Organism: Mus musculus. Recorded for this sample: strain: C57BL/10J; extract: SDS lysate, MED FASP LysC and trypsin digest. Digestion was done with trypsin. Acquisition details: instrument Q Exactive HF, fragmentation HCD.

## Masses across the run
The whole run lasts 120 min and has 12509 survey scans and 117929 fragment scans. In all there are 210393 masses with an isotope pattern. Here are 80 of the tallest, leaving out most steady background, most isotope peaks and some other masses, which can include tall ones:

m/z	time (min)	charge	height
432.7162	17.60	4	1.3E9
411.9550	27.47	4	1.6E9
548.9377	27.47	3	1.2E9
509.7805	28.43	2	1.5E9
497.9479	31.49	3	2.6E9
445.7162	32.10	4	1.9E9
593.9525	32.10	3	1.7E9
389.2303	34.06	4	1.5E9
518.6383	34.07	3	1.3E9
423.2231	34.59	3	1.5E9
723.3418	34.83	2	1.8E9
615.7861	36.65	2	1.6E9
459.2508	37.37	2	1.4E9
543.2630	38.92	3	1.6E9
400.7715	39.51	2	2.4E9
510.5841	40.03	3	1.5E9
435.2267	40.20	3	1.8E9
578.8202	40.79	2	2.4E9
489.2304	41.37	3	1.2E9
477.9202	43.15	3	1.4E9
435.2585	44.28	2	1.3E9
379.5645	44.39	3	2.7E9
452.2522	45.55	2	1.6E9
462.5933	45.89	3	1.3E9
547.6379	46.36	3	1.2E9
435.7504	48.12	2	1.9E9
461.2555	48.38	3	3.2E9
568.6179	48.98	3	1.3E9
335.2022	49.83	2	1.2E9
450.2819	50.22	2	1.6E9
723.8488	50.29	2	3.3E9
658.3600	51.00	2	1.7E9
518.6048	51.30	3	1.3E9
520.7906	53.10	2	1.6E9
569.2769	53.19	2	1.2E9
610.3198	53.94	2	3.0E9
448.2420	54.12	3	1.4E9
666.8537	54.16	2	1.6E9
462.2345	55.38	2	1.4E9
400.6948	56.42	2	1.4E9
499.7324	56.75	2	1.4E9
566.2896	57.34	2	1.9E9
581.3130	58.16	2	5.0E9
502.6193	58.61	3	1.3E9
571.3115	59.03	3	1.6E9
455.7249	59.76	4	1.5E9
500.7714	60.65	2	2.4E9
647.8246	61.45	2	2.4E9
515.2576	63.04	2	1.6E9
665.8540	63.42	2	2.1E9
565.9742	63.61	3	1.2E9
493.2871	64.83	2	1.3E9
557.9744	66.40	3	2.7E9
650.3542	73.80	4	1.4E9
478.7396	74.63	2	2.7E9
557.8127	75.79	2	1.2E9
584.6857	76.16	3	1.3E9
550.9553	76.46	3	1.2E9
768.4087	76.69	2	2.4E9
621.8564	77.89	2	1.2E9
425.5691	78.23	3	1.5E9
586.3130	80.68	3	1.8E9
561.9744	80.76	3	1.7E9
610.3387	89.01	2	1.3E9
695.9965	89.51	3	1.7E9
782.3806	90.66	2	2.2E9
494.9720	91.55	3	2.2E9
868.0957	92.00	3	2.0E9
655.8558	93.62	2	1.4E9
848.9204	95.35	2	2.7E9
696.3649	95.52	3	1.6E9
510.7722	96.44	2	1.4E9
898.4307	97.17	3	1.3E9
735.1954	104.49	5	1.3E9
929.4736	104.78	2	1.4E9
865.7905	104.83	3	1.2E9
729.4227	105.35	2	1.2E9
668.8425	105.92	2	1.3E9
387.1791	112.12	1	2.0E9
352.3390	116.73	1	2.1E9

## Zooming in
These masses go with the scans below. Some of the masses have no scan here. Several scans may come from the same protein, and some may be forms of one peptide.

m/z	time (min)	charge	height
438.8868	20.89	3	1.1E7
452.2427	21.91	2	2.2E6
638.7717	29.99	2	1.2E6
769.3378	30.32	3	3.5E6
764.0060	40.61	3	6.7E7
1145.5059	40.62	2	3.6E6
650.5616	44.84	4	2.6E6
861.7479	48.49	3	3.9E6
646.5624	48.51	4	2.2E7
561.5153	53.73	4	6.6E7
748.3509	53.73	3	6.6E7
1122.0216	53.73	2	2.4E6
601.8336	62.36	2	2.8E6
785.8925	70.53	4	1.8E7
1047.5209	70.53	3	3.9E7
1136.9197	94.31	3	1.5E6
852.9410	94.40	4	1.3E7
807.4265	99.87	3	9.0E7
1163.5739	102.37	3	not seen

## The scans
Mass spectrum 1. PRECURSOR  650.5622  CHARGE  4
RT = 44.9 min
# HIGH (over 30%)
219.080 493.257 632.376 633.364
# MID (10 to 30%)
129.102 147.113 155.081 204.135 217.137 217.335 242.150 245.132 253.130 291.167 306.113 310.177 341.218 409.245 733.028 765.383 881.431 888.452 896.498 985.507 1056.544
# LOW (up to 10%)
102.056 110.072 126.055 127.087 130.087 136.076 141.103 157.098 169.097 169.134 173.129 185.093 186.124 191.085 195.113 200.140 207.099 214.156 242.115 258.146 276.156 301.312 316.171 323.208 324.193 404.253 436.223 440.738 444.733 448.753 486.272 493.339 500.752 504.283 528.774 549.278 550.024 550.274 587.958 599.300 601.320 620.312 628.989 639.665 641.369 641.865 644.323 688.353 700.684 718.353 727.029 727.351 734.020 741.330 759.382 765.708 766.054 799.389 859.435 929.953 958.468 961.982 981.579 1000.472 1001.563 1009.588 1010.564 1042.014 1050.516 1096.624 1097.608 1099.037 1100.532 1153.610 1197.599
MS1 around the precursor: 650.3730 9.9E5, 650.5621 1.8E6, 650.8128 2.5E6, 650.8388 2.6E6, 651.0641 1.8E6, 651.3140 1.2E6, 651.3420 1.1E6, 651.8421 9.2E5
Hits:
1. M(+15.99)ASPPPSGPPSAAHTPFHQSPVEEK (99%)
What each peak is: {"102.056": "immonium E", "110.072": "immonium H", "129.102": "y1-H2O", "130.087": "y1-NH3", "147.113": "y1", "155.081": "b2-CH4SO", "191.085": "a2", "219.080": "b2", "242.115": "b3-CH4SO", "258.146": "y2-H2O", "276.156": "y2", "306.113": "b3", "436.223": "b5-CH4SO", "587.958": "y16^3", "599.300": "y10^2", "601.320": "y5", "620.312": "y17^3", "688.353": "y6", "700.684": "y20^3", "718.353": "y12^2", "733.028": "y21^3", "741.330": "b8", "765.383": "y22^3", "799.389": "y7-NH3", "881.431": "y16^2", "929.953": "y17^2", "958.468": "y18^2", "1050.516": "y20^2", "1099.037": "y21^2", "1100.532": "y9", "1197.599": "y10"}
Probable co-eluting peptide: AARLQINELSGK/2 at m/z 650.37, with y2 204.135, y3 291.167, y4 404.253, b8 896.498, y9 1001.563

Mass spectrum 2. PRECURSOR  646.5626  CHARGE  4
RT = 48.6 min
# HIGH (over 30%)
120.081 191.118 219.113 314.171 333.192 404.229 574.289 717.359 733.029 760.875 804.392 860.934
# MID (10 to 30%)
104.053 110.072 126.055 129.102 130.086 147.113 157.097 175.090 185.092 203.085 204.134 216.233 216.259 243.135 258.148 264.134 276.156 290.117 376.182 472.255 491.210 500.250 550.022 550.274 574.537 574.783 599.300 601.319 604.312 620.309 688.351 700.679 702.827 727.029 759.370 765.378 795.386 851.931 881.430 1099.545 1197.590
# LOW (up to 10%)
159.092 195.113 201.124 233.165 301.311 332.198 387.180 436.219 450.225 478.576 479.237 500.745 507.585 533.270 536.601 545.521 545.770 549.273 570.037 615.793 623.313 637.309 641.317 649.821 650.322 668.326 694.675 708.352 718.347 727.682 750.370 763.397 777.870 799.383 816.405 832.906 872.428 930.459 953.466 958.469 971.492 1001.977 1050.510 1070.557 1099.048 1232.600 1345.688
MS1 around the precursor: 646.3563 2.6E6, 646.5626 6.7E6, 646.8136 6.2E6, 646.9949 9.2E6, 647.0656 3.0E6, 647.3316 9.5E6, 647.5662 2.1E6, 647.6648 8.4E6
Compared with scan 1, this peptide measures about 16.00 Da lighter. Shared peaks include that scan's y16^2, y17^3, y18^2, y20^2, y20^3, y21^2, y21^3 and y22^3. Shifted by that mass: scan 1's b2 to 203.085, b3 to 290.117.
Hits:
1. MASPPPSGPPSAAHTPFHQSPVEEK (99%)
What each peak is: {"104.053": "immonium M", "110.072": "immonium H", "120.081": "immonium F", "129.102": "y1-H2O", "130.086": "y1-NH3", "147.113": "y1", "175.090": "a2", "203.085": "b2", "258.148": "y2-H2O", "276.156": "y2", "290.117": "b3", "436.219": "PPPSG internal", "479.237": "y12^3", "533.270": "PPPSGP internal", "574.289": "y22^4", "574.537": "y22^4+i", "574.783": "y22^4+2i", "599.300": "y10^2", "601.319": "y5", "620.309": "y17^3", "641.317": "y11-NH3^2", "649.821": "y11^2", "650.322": "y11^2+i", "668.326": "y19^3", "688.351": "y6", "700.679": "y20^3", "718.347": "y12^2", "733.029": "y21^3", "765.378": "y22^3", "799.383": "y7-NH3", "816.405": "y7", "832.906": "y15^2", "872.428": "y16-H2O^2", "881.430": "y16^2", "953.466": "y8", "958.469": "y18^2", "1001.977": "y19^2", "1050.510": "y20^2", "1099.048": "y21^2", "1099.545": "y21^2+i", "1197.590": "y10"}

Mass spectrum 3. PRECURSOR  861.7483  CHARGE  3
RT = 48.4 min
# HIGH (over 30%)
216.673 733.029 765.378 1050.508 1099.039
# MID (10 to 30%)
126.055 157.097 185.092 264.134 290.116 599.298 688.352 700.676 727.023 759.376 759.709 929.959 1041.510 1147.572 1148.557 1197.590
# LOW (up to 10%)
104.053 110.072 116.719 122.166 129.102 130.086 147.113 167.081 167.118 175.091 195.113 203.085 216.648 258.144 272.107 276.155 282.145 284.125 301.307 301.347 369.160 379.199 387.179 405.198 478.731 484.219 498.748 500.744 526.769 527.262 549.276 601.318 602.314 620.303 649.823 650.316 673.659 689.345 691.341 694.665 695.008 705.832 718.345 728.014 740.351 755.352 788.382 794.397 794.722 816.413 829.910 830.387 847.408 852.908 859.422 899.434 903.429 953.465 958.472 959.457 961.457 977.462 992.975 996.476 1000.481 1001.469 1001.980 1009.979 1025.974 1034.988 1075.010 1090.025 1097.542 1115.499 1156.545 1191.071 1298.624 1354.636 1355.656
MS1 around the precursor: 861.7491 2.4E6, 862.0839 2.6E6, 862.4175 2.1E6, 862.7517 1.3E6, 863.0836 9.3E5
The same neutral mass as scan 2, at another charge and at about the same time. Shared peaks include that scan's y10^2, y11^2, y12^2, y18^2, y19^2, y20^2, y21^2 and y22^3.
Hits:
1. MASPPPSGPPSAAHTPFHQSPVEEK (99%)
What each peak is: {"104.053": "immonium M", "110.072": "immonium H", "129.102": "y1-H2O", "130.086": "y1-NH3", "147.113": "y1", "175.091": "a2", "203.085": "b2", "258.144": "y2-H2O", "264.134": "SPP-H2O internal", "272.107": "b3-H2O", "276.155": "y2", "282.145": "SPP internal", "290.116": "b3", "369.160": "b4-H2O", "379.199": "SPPP internal", "405.198": "y3", "484.219": "b5", "599.298": "y10^2", "601.318": "y5", "649.823": "y11^2", "688.352": "y6", "718.345": "y12^2", "765.378": "y22^3", "816.413": "y7", "929.959": "y17^2", "953.465": "y8", "958.472": "y18^2", "992.975": "y19-H2O^2", "1001.980": "y19^2", "1041.510": "y20-H2O^2", "1050.508": "y20^2", "1090.025": "b22^2", "1099.039": "y21^2", "1147.572": "y22^2", "1148.557": "b13", "1191.071": "y23^2", "1197.590": "y10", "1298.624": "y11"}

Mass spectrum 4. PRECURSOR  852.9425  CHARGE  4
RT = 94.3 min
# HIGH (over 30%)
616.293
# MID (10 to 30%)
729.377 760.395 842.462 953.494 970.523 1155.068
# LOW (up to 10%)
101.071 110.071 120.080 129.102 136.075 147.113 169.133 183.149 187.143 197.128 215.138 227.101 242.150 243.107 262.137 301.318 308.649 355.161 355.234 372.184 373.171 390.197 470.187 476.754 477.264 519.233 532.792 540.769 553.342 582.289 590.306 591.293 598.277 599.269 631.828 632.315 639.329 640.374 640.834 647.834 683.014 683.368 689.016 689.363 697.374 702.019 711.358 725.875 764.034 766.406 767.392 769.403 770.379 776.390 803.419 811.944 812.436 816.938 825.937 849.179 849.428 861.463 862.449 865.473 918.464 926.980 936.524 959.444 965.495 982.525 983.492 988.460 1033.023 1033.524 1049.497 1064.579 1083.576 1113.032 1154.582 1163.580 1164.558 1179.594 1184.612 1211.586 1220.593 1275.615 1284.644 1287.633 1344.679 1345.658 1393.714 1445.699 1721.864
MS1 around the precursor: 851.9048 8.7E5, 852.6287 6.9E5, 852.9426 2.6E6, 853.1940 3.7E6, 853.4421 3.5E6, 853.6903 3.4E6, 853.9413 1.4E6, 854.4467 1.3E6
Hits:
1. VPLSRSPQAQDTLGSLAGGQTGCTIQLLPEQDK (99%)
What each peak is: {"101.071": "immonium Q", "129.102": "y1-H2O", "147.113": "y1", "169.133": "a2", "187.143": "TL-CO internal", "197.128": "b2", "215.138": "TL internal", "227.101": "PE internal", "242.150": "IQ internal", "243.107": "GGQ internal", "262.137": "y2", "308.649": "y5^2", "355.161": "PEQ internal", "355.234": "IQL internal", "372.184": "y3-H2O", "373.171": "y3-NH3", "390.197": "y3", "470.187": "PEQD internal", "476.754": "y8-H2O^2", "519.233": "y4", "532.792": "b10^2", "553.342": "b5", "590.306": "b11^2", "598.277": "y5-H2O", "599.269": "y5-NH3", "616.293": "y5", "631.828": "b12-H2O^2", "632.315": "b12-NH3^2", "640.374": "b6", "640.834": "b12^2", "697.374": "b13^2", "711.358": "y6-H2O", "725.875": "b14^2", "729.377": "y6", "760.395": "b15-H2O^2", "769.403": "b15^2", "816.938": "b16-H2O^2", "825.937": "b16^2", "842.462": "y7", "861.463": "b17^2", "865.473": "b8", "936.524": "b9", "953.494": "y8-NH3", "970.523": "y8", "982.525": "b20^2", "1033.023": "b21^2", "1033.524": "b21^2+i", "1064.579": "b10", "1113.032": "b23^2", "1154.582": "b24-H2O^2", "1155.068": "b24-NH3^2", "1163.580": "b24^2", "1164.558": "y23-NH3^2", "1179.594": "b11", "1211.586": "b25-NH3^2", "1275.615": "b26-NH3^2", "1344.679": "y12"}

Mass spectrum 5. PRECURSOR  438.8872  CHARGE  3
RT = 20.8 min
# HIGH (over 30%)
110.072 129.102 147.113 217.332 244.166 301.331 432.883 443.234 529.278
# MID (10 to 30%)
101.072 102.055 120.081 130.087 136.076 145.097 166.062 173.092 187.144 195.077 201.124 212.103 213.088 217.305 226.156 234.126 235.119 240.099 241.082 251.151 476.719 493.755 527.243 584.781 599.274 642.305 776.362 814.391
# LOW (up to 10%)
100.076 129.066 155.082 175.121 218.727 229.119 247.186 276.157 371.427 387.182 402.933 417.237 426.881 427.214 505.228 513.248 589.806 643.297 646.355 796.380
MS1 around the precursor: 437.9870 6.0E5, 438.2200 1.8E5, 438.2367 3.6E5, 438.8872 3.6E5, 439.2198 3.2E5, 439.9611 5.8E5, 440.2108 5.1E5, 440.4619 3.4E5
Hits:
1. QEATPRSPCTPK (99%)
What each peak is: {"101.072": "a1", "102.055": "immonium E", "129.102": "y1-H2O", "130.087": "y1-NH3", "147.113": "y1", "226.156": "y2-H2O", "240.099": "b2-H2O", "241.082": "b2-NH3", "244.166": "y2", "432.883": "parent-H2O^3", "443.234": "y8^2", "476.719": "b9-H2O^2", "493.755": "y9^2", "527.243": "b5", "529.278": "y10^2", "584.781": "b11^2", "642.305": "PRSPCT internal"}

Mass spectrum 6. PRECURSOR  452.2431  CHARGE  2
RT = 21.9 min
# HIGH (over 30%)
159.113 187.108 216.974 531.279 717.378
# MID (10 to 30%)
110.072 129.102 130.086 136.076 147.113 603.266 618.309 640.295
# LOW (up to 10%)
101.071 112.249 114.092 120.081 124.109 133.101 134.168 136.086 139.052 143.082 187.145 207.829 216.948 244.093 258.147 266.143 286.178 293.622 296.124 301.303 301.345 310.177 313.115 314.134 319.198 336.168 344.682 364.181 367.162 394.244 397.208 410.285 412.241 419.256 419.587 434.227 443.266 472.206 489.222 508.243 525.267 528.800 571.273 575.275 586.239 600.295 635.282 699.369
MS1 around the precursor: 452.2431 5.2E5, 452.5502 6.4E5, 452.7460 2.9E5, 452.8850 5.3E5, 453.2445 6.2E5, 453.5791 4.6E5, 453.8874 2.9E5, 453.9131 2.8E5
Hits:
1. SVVSPDTAK (99%)
What each peak is: {"129.102": "y1-H2O", "130.086": "y1-NH3", "147.113": "y1", "159.113": "a2", "187.108": "b2", "266.143": "y5^2", "286.178": "b3", "296.124": "PDT-H2O internal", "314.134": "PDT internal", "319.198": "y3", "434.227": "y4", "531.279": "y5", "600.295": "y6-H2O", "618.309": "y6", "699.369": "y7-H2O", "717.378": "y7"}

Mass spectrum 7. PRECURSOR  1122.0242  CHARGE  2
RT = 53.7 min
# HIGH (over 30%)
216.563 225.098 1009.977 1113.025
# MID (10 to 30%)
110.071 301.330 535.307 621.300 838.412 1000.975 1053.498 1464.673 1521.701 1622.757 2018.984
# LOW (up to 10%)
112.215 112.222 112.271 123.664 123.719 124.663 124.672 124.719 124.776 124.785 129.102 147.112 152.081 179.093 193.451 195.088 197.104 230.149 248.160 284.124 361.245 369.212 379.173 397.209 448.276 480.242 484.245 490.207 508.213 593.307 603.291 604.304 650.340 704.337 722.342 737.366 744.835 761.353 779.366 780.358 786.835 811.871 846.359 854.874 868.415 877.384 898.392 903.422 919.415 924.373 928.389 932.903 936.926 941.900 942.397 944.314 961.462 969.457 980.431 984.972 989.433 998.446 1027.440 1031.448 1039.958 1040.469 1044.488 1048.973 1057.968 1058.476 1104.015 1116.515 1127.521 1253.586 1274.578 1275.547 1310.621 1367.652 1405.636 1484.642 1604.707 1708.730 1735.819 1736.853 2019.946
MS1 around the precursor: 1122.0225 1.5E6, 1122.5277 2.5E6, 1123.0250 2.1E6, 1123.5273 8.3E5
Hits:
1. HSPGEITGPGGHFMTSDSSLTK (99%)
What each peak is: {"110.071": "immonium H", "129.102": "y1-H2O", "147.112": "y1", "195.088": "GH internal", "197.104": "a2", "225.098": "b2", "230.149": "y2-H2O", "248.160": "y2", "284.124": "PGE internal", "361.245": "y3", "369.212": "ITGP internal", "379.173": "b4", "397.209": "PGEI internal", "448.276": "y4", "490.207": "b5-H2O", "508.213": "b5", "535.307": "y5", "593.307": "a6", "603.291": "b6-H2O", "621.300": "b6", "650.340": "y6", "704.337": "b7-H2O", "722.342": "b7", "737.366": "y7", "744.835": "b15-H2O^2", "761.353": "y15^2", "779.366": "b8", "811.871": "y16^2", "838.412": "y8", "854.874": "b17^2", "868.415": "y17^2", "898.392": "b18^2", "932.903": "b19-H2O^2", "941.900": "b19^2", "942.397": "b19^2+i", "961.462": "y19^2", "969.457": "y9", "989.433": "b20-H2O^2", "998.446": "b20^2", "1000.975": "y20-H2O^2", "1009.977": "y20^2", "1039.958": "b21-H2O^2", "1040.469": "b21-H2O^2+i", "1044.488": "y21-H2O^2", "1048.973": "b21^2", "1053.498": "y21^2", "1113.025": "parent-H2O^2", "1116.515": "y10", "1127.521": "b12", "1253.586": "y11", "1274.578": "b13", "1310.621": "y12", "1367.652": "y13", "1405.636": "b14", "1464.673": "y14", "1521.701": "y15", "1604.707": "y16-H2O", "1622.757": "y16", "1708.730": "b17", "1735.819": "y17", "2018.984": "y20"}

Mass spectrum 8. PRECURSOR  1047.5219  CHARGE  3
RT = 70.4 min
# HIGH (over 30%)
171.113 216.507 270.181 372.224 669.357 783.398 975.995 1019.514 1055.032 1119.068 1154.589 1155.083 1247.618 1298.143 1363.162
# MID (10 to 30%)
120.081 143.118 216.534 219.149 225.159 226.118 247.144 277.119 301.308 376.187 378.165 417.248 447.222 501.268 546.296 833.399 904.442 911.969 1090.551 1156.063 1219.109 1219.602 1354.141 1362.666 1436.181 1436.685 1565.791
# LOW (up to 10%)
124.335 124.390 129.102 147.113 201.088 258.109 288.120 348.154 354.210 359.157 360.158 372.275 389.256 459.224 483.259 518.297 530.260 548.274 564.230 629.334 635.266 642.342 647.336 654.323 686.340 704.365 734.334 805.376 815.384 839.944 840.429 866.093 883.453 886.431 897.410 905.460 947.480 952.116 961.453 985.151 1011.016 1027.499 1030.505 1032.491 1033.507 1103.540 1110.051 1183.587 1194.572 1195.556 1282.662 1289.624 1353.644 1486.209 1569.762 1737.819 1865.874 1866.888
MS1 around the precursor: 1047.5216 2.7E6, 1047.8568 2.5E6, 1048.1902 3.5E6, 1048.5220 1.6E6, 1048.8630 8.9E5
Hits:
1. AVVFETGEAGAASGAGSLPGEVRTQEPAEPQK (99%)
What each peak is: {"120.081": "immonium F", "129.102": "y1-H2O", "143.118": "a2", "147.113": "y1", "171.113": "b2", "201.088": "EA internal", "219.149": "VF-CO internal", "226.118": "PQ internal", "247.144": "VF internal", "258.109": "QE internal", "270.181": "b3", "277.119": "FE internal", "288.120": "ETG internal", "359.157": "TQE internal", "360.158": "FET-H2O internal", "372.224": "y3", "376.187": "VFE internal", "378.165": "FET internal", "389.256": "a4", "417.248": "b4", "483.259": "y4-H2O", "501.268": "y4", "518.297": "a5", "546.296": "b5", "629.334": "b6-H2O", "647.336": "b6", "669.357": "y6", "686.340": "b7-H2O", "704.365": "b7", "783.398": "y14^2", "815.384": "b8-H2O", "833.399": "b8", "839.944": "y15^2", "883.453": "y16^2", "886.431": "b9-H2O", "904.442": "b9", "911.969": "y17^2", "947.480": "y18^2", "961.453": "b10", "975.995": "y19^2", "1011.016": "y20-NH3^2", "1019.514": "y20^2", "1027.499": "y9", "1032.491": "b11", "1055.032": "y21^2", "1090.551": "y22^2", "1103.540": "b12", "1110.051": "y23-H2O^2", "1119.068": "y23^2", "1154.589": "y24^2", "1155.083": "y24^2+i", "1183.587": "y10", "1219.109": "y25^2", "1219.602": "y25^2+i", "1247.618": "y26^2", "1282.662": "y11", "1289.624": "y27-NH3^2", "1298.143": "y27^2", "1353.644": "y28-H2O^2", "1354.141": "y28-NH3^2", "1362.666": "y28^2", "1363.162": "y28^2+i", "1436.181": "y29^2", "1436.685": "y29^2+i", "1565.791": "y14"}

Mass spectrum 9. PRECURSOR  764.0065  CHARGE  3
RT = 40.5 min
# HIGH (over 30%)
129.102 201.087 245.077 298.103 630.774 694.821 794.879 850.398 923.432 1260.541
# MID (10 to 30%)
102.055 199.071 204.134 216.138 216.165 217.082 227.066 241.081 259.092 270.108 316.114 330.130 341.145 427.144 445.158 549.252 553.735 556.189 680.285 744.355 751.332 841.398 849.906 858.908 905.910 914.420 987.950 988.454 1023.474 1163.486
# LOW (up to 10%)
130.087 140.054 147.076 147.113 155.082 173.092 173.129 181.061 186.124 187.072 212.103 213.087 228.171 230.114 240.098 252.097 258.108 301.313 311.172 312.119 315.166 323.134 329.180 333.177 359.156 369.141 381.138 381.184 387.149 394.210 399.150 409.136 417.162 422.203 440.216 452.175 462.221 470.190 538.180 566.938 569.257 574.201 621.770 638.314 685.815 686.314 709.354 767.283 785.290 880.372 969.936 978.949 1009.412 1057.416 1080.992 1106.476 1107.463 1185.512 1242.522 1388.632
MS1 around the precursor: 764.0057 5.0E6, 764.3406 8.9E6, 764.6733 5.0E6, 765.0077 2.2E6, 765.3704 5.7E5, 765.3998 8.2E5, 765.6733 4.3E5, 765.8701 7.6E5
Hits:
1. EDAEEQTVKPGPEEAMSEEGK (99%)
What each peak is: {"102.055": "a1", "129.102": "y1-H2O", "130.087": "y1-NH3", "147.113": "y1", "155.082": "PG internal", "173.092": "AE-CO internal", "186.124": "y2-H2O", "187.072": "DA internal", "201.087": "AE internal", "204.134": "y2", "212.103": "QT-H2O internal", "217.082": "a2", "227.066": "b2-H2O", "228.171": "VK internal", "230.114": "QT internal", "240.098": "EQ-H2O internal", "241.081": "EE-H2O internal", "245.077": "b2", "258.108": "EQ internal", "259.092": "EE internal", "298.103": "b3-H2O", "311.172": "QTV-H2O internal", "312.119": "AEE-H2O internal", "315.166": "y3-H2O", "316.114": "b3", "329.180": "QTV internal", "330.130": "AEE internal", "333.177": "y3", "341.145": "EQT-H2O internal", "359.156": "EQT internal", "369.141": "EEQ-H2O internal", "387.149": "EEQ internal", "417.162": "a4", "427.144": "b4-H2O", "445.158": "b4", "462.221": "y4", "549.252": "y5", "553.735": "y10^2", "556.189": "b5-H2O", "574.201": "b5", "621.770": "y12-H2O^2", "630.774": "y12^2", "680.285": "y6", "685.815": "y13-H2O^2", "686.314": "y13-NH3^2", "694.821": "y13^2", "744.355": "y14^2", "751.332": "y7", "785.290": "b7-H2O", "794.879": "y15^2", "849.906": "y16-H2O^2", "850.398": "y16-NH3^2", "858.908": "y16^2", "880.372": "y8", "914.420": "y17-H2O^2", "923.432": "y17^2", "978.949": "y18-H2O^2", "987.950": "y18^2", "988.454": "y18^2+i", "1009.412": "y9", "1023.474": "y19^2", "1080.992": "y20^2", "1106.476": "y10", "1163.486": "y11", "1242.522": "y12-H2O", "1260.541": "y12", "1388.632": "y13"}

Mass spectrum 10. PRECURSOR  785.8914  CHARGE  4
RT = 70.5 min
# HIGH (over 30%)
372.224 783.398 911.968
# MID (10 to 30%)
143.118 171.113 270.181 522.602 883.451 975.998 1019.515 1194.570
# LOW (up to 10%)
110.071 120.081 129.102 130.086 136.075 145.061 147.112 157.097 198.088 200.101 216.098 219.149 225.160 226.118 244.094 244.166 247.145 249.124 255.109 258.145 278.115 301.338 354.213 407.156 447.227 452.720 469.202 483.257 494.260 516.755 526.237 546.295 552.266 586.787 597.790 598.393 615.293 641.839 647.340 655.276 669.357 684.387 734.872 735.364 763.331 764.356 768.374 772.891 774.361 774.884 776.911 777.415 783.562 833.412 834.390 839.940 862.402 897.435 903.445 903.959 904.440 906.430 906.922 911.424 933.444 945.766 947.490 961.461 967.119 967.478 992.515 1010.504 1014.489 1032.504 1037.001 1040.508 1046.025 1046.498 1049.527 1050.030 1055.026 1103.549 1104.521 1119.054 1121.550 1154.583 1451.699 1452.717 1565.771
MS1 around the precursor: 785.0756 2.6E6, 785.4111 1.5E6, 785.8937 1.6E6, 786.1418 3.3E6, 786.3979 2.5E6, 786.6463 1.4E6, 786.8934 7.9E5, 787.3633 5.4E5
The same neutral mass as scan 8, in a different charge state and at about the same time. The peaks in common include that scan's y16^2, y17^2, y18^2, y19^2, y20^2, y21^2, y23^2 and y24^2.
Hits:
1. AVVFETGEAGAASGAGSLPGEVRTQEPAEPQK (99%)
What each peak is: {"120.081": "immonium F", "129.102": "y1-H2O", "130.086": "y1-NH3", "143.118": "a2", "145.061": "SG internal", "147.112": "y1", "171.113": "b2", "198.088": "ASG-H2O internal", "200.101": "AGA internal", "216.098": "ASG internal", "219.149": "VF-CO internal", "226.118": "PQ internal", "247.145": "VF internal", "258.145": "y2-NH3", "270.181": "b3", "354.213": "y3-H2O", "372.224": "y3", "483.257": "y4-H2O", "522.602": "y14^3", "546.295": "b5", "641.839": "y11^2", "647.340": "b6", "669.357": "y6", "734.872": "y13^2", "774.884": "y14-NH3^2", "783.398": "y14^2", "833.412": "b8", "839.940": "y15^2", "883.451": "y16^2", "903.445": "y17-NH3^2", "904.440": "b9", "911.968": "y17^2", "947.490": "y18^2", "961.461": "b10", "967.478": "y19-NH3^2", "975.998": "y19^2", "1010.504": "y20-H2O^2", "1014.489": "b11-H2O", "1019.515": "y20^2", "1032.504": "b11", "1046.025": "y21-H2O^2", "1055.026": "y21^2", "1103.549": "b12", "1119.054": "y23^2", "1154.583": "y24^2", "1451.699": "y13-NH3"}

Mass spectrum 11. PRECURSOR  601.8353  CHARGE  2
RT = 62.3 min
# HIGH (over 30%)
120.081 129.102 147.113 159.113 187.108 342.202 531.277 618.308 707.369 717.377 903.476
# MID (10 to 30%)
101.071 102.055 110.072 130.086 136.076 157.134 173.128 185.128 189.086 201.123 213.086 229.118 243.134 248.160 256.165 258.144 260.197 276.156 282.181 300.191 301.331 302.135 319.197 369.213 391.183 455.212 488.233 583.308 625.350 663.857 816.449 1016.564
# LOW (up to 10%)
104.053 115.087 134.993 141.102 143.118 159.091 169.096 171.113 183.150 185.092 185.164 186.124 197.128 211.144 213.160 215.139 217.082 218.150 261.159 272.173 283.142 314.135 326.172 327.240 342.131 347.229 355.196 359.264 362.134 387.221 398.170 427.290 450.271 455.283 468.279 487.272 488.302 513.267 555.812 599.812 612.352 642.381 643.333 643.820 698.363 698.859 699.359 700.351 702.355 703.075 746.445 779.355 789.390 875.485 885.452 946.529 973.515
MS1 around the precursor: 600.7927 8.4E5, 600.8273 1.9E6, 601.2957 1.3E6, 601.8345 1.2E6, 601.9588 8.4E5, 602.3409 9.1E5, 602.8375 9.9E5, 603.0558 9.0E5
Relative to scan 6, this peptide measures about 299.18 Da heavier. Recurring here: scan 6's b2, y1, y3, y5, y6 and y7.
Hits:
1. SVLSVVSPDTAK (99%)
What each peak is: {"129.102": "y1-H2O", "130.086": "y1-NH3", "147.113": "y1", "159.113": "a2", "169.096": "b2-H2O", "185.092": "SP internal", "185.164": "VL-CO internal", "187.108": "b2", "189.086": "DT-CO internal", "201.123": "y2-NH3", "213.086": "PD internal", "213.160": "VL internal", "217.082": "DT internal", "218.150": "y2", "282.181": "b3-H2O", "300.191": "b3", "314.135": "PDT internal", "319.197": "y3", "369.213": "b4-H2O", "387.221": "b4", "468.279": "b5-H2O", "513.267": "y5-H2O", "531.277": "y5", "618.308": "y6", "700.351": "y7-NH3", "717.377": "y7", "816.449": "y8", "903.476": "y9", "1016.564": "y10"}

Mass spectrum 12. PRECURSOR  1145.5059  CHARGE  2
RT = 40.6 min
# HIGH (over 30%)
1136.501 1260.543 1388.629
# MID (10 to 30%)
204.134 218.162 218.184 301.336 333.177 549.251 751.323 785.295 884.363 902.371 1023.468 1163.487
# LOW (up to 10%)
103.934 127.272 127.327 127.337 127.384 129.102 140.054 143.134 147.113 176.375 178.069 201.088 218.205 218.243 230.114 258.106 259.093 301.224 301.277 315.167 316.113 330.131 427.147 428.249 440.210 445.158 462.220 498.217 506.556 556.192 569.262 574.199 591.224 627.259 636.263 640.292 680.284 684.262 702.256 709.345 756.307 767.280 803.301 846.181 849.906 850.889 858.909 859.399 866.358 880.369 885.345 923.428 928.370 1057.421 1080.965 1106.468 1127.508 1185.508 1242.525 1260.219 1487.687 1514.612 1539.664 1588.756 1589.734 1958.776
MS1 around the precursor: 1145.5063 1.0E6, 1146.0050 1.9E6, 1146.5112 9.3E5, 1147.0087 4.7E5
The same neutral mass as scan 9, in a different charge state and at about the same time. Shared peaks include scan 9's y8, y10, y11, y12, y13, y16^2, y17^2 and y19^2.
Hits:
1. EDAEEQTVKPGPEEAMSEEGK (99%)
What each peak is: {"129.102": "y1-H2O", "147.113": "y1", "201.088": "AE internal", "204.134": "y2", "230.114": "QT internal", "258.106": "EQ internal", "259.093": "EE internal", "315.167": "y3-H2O", "316.113": "b3", "330.131": "AEE internal", "333.177": "y3", "427.147": "b4-H2O", "445.158": "b4", "462.220": "y4", "549.251": "y5", "556.192": "b5-H2O", "574.199": "b5", "680.284": "y6", "702.256": "b6", "751.323": "y7", "785.295": "b7-H2O", "803.301": "b7", "849.906": "y16-H2O^2", "858.909": "y16^2", "880.369": "y8", "884.363": "b8-H2O", "885.345": "b8-NH3", "902.371": "b8", "923.428": "y17^2", "1023.468": "y19^2", "1080.965": "y20^2", "1106.468": "y10", "1127.508": "b10", "1136.501": "parent-H2O^2", "1163.487": "y11", "1242.525": "y12-H2O", "1260.543": "y12", "1388.629": "y13", "1487.687": "y14", "1539.664": "b14", "1588.756": "y15"}

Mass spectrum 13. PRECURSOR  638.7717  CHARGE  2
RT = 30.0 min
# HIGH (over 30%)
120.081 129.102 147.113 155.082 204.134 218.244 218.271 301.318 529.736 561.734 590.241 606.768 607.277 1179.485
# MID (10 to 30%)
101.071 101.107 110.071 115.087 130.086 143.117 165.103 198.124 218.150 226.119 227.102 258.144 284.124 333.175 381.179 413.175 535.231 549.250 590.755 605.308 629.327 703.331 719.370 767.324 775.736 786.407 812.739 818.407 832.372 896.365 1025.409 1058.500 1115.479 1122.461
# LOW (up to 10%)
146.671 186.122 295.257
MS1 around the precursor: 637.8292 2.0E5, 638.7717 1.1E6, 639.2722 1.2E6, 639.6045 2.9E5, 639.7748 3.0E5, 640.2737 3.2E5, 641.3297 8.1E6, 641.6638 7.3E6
Against scan 12, the neutral mass is about 1013.47 Da lighter. Recurring here: scan 12's y1, y2, y3 and y5.
Hits:
1. PGPEEAM(+15.99)SEEGK (99%)
What each peak is: {"101.107": "immonium K", "129.102": "y1-H2O", "130.086": "y1-NH3", "147.113": "y1", "155.082": "b2", "186.122": "y2-H2O", "204.134": "y2", "284.124": "GPE internal", "333.175": "y3", "381.179": "b4", "529.736": "y10-CH4SO^2", "549.250": "y5", "561.734": "y10^2", "590.241": "y11^2", "606.768": "parent-CH4SO^2", "767.324": "y7", "832.372": "y8-CH4SO", "896.365": "y8", "1025.409": "y9", "1115.479": "y11-CH4SO", "1122.461": "y10", "1179.485": "y11"}

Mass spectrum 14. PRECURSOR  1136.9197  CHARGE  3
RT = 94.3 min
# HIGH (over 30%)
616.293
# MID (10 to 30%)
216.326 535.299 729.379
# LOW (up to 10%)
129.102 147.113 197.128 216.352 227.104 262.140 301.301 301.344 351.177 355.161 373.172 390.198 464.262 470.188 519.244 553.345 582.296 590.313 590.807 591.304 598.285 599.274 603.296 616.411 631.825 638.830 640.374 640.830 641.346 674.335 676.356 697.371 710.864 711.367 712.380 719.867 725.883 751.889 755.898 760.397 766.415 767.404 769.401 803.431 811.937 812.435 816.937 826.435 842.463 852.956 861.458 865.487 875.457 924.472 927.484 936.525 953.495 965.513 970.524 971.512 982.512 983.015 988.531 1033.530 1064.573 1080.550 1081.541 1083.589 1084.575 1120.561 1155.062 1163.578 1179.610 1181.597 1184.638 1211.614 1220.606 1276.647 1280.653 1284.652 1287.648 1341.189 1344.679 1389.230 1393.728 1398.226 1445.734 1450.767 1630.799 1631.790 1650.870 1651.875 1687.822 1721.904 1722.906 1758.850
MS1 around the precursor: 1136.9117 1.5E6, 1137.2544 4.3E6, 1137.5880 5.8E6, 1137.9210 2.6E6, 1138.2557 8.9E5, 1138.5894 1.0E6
Same neutral mass as scan 4, at another charge and at about the same time. Shared peaks include scan 4's y2, y3, y4, y5, y6, y7, y8 and y12.
Hits:
1. VPLSRSPQAQDTLGSLAGGQTGCTIQLLPEQDK (99%)
What each peak is: {"129.102": "y1-H2O", "147.113": "y1", "197.128": "b2", "227.104": "PE internal", "262.140": "y2", "355.161": "PEQ internal", "373.172": "y3-NH3", "390.198": "y3", "470.188": "PEQD internal", "519.244": "y4", "553.345": "b5", "590.313": "b11^2", "598.285": "y5-H2O", "599.274": "y5-NH3", "616.293": "y5", "631.825": "b12-H2O^2", "640.374": "b6", "640.830": "b12^2", "697.371": "b13^2", "711.367": "y6-H2O", "725.883": "b14^2", "729.379": "y6", "760.397": "b15-H2O^2", "769.401": "b15^2", "816.937": "b16-H2O^2", "842.463": "y7", "852.956": "b17-NH3^2", "861.458": "b17^2", "865.487": "b8", "927.484": "y18-H2O^2", "936.525": "b9", "953.495": "y8-NH3", "970.524": "y8", "982.512": "b20^2", "983.015": "b20^2+i", "1064.573": "b10", "1083.589": "y9", "1155.062": "b24-NH3^2", "1163.578": "b24^2", "1179.610": "b11", "1184.638": "y10", "1211.614": "b25-NH3^2", "1280.653": "b12", "1287.648": "y11", "1344.679": "y12", "1393.728": "b13", "1445.734": "y13", "1450.767": "b14", "1630.799": "y15", "1631.790": "b32^2", "1650.870": "b16", "1651.875": "b16+i", "1687.822": "y16", "1721.904": "b17", "1722.906": "b17+i", "1758.850": "y17"}

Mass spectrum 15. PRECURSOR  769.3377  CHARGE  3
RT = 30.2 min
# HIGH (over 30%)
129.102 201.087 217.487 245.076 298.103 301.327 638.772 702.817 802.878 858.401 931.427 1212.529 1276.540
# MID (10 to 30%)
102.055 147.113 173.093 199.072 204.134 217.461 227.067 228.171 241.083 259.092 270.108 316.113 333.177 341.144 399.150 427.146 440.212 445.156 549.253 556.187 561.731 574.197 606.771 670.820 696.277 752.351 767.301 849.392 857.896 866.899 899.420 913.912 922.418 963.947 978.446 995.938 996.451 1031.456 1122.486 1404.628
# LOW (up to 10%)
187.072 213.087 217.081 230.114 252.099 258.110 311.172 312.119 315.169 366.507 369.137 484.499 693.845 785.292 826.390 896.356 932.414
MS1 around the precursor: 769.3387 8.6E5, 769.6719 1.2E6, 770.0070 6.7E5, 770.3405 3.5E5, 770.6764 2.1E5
Compared with scan 9, this peptide measures about 15.99 Da heavier. Shared peaks include scan 9's b2, b3, b4, b5, y1, y2, y3 and y5. Shifted by that mass, divided by the ion's charge: scan 9's y6 to 696.277, y8 to 896.356, y10^2 to 561.731, y12 to 1276.540, y12^2 to 638.772.
Hits:
1. EDAEEQTVKPGPEEAM(+15.99)SEEGK (99%)
What each peak is: {"102.055": "a1", "129.102": "y1-H2O", "147.113": "y1", "173.093": "AE-CO internal", "187.072": "DA internal", "201.087": "AE internal", "204.134": "y2", "217.081": "a2", "227.067": "b2-H2O", "228.171": "VK internal", "230.114": "QT internal", "241.083": "EE-H2O internal", "245.076": "b2", "258.110": "EQ internal", "259.092": "EE internal", "298.103": "b3-H2O", "315.169": "y3-H2O", "316.113": "b3", "333.177": "y3", "427.146": "b4-H2O", "445.156": "b4", "549.253": "y5", "556.187": "b5-H2O", "561.731": "y10^2", "574.197": "b5", "606.771": "y12-CH4SO^2", "638.772": "y12^2", "670.820": "y13-CH4SO^2", "696.277": "y6", "702.817": "y13^2", "752.351": "y14^2", "785.292": "b7-H2O", "802.878": "y15^2", "857.896": "y16-H2O^2", "858.401": "y16-NH3^2", "866.899": "y16^2", "896.356": "y8", "922.418": "y17-H2O^2", "931.427": "y17^2", "963.947": "y18-CH4SO^2", "995.938": "y18^2", "1031.456": "y19^2", "1212.529": "y12-CH4SO", "1276.540": "y12", "1404.628": "y13"}

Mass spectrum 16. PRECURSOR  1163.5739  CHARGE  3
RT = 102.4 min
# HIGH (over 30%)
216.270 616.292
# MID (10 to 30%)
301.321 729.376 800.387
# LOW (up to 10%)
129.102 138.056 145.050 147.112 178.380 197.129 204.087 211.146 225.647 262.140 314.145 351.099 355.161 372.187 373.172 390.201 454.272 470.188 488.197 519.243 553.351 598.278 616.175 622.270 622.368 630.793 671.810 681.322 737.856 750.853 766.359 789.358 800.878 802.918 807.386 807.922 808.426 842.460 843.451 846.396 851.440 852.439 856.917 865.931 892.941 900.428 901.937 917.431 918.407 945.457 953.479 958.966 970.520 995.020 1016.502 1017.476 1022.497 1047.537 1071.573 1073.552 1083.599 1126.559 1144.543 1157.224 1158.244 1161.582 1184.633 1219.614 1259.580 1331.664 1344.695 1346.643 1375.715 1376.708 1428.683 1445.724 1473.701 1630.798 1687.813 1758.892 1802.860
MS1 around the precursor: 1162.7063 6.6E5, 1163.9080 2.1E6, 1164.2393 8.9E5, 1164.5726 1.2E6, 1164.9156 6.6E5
Relative to scan 4, the neutral mass is about 79.96 Da heavier. Shared peaks include scan 4's y2, y3, y4, y5, y6, y7, y8 and y12. Moved by the same mass, divided by the ion's charge: scan 4's b9 to 1016.502, b10 to 1144.543, b11 to 1259.580, b16^2 to 865.931, b20^2 to 1022.497.
Hits:
1. VPLSRS(+79.97)PQAQDTLGSLAGGQTGCTIQLLPEQDK (90%)
2. VPLS(+79.97)RSPQAQDTLGSLAGGQTGCTIQLLPEQDK (5%)
What each peak is under the best match: {"129.102": "y1-H2O", "147.112": "y1", "197.129": "b2", "211.146": "PL internal", "262.140": "y2", "314.145": "AGGQ internal", "355.161": "PEQ internal", "372.187": "y3-H2O", "373.172": "y3-NH3", "390.201": "y3", "470.188": "PEQD internal", "519.243": "y4", "553.351": "b5", "598.278": "y5-H2O", "616.292": "y5", "622.368": "b6-H3PO4", "671.810": "b12-H2O^2", "729.376": "y6", "800.387": "b15-H2O^2", "800.878": "b15-NH3^2", "807.386": "y15-NH3^2", "842.460": "y7", "856.917": "b16-H2O^2", "865.931": "b16^2", "892.941": "b17-NH3^2", "945.457": "b8", "953.479": "y8-NH3", "970.520": "y8", "1016.502": "b9", "1022.497": "b20^2", "1083.599": "y9", "1126.559": "b10-H2O", "1144.543": "b10", "1161.582": "b11-H3PO4", "1184.633": "y10", "1259.580": "b11", "1331.664": "b27-H3PO4^2", "1344.695": "y12", "1375.715": "b13-H3PO4", "1376.708": "b13-H3PO4+i", "1428.683": "y13-NH3", "1445.724": "y13", "1473.701": "b13", "1630.798": "y15", "1687.813": "y16", "1758.892": "y17"}

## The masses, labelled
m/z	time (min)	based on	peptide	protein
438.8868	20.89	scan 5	QEATPRSPCTPK	Map1a
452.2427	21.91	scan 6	SVVSPDTAK	Map1a
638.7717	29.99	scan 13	PGPEEAM(+15.99)SEEGK	Map1a
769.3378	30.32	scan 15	EDAEEQTVKPGPEEAM(+15.99)SEEGK	Map1a
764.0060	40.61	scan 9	EDAEEQTVKPGPEEAMSEEGK	Map1a
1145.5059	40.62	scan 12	EDAEEQTVKPGPEEAMSEEGK	Map1a
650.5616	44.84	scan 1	M(+15.99)ASPPPSGPPSAAHTPFHQSPVEEK	Map1a
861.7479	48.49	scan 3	MASPPPSGPPSAAHTPFHQSPVEEK	Map1a
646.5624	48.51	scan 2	MASPPPSGPPSAAHTPFHQSPVEEK	Map1a
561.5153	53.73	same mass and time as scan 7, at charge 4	HSPGEITGPGGHFMTSDSSLTK	Map1a
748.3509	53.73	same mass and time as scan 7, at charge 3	HSPGEITGPGGHFMTSDSSLTK	Map1a
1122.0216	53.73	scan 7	HSPGEITGPGGHFMTSDSSLTK	Map1a
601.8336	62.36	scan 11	SVLSVVSPDTAK	Map1a
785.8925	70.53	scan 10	AVVFETGEAGAASGAGSLPGEVRTQEPAEPQK	Map1a
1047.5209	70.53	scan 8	AVVFETGEAGAASGAGSLPGEVRTQEPAEPQK	Map1a
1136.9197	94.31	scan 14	VPLSRSPQAQDTLGSLAGGQTGCTIQLLPEQDK	Map1a
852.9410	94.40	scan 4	VPLSRSPQAQDTLGSLAGGQTGCTIQLLPEQDK	Map1a
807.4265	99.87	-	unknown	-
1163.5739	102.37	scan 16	VPLSRS(+79.97)PQAQDTLGSLAGGQTGCTIQLLPEQDK (site uncertain)	Map1a

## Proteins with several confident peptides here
- Scans 1, 2, 3, 4, 5, 6, 7, 8, 9, 10, 11, 12, 13, 14, 15 and 16: 9 peptides of Microtubule-associated protein 1A (Map1a, Q9QYR6). These scans cover residues 989-1013, 1036-1121, 1141-1164 and 1288-1309 of its 2776 residues.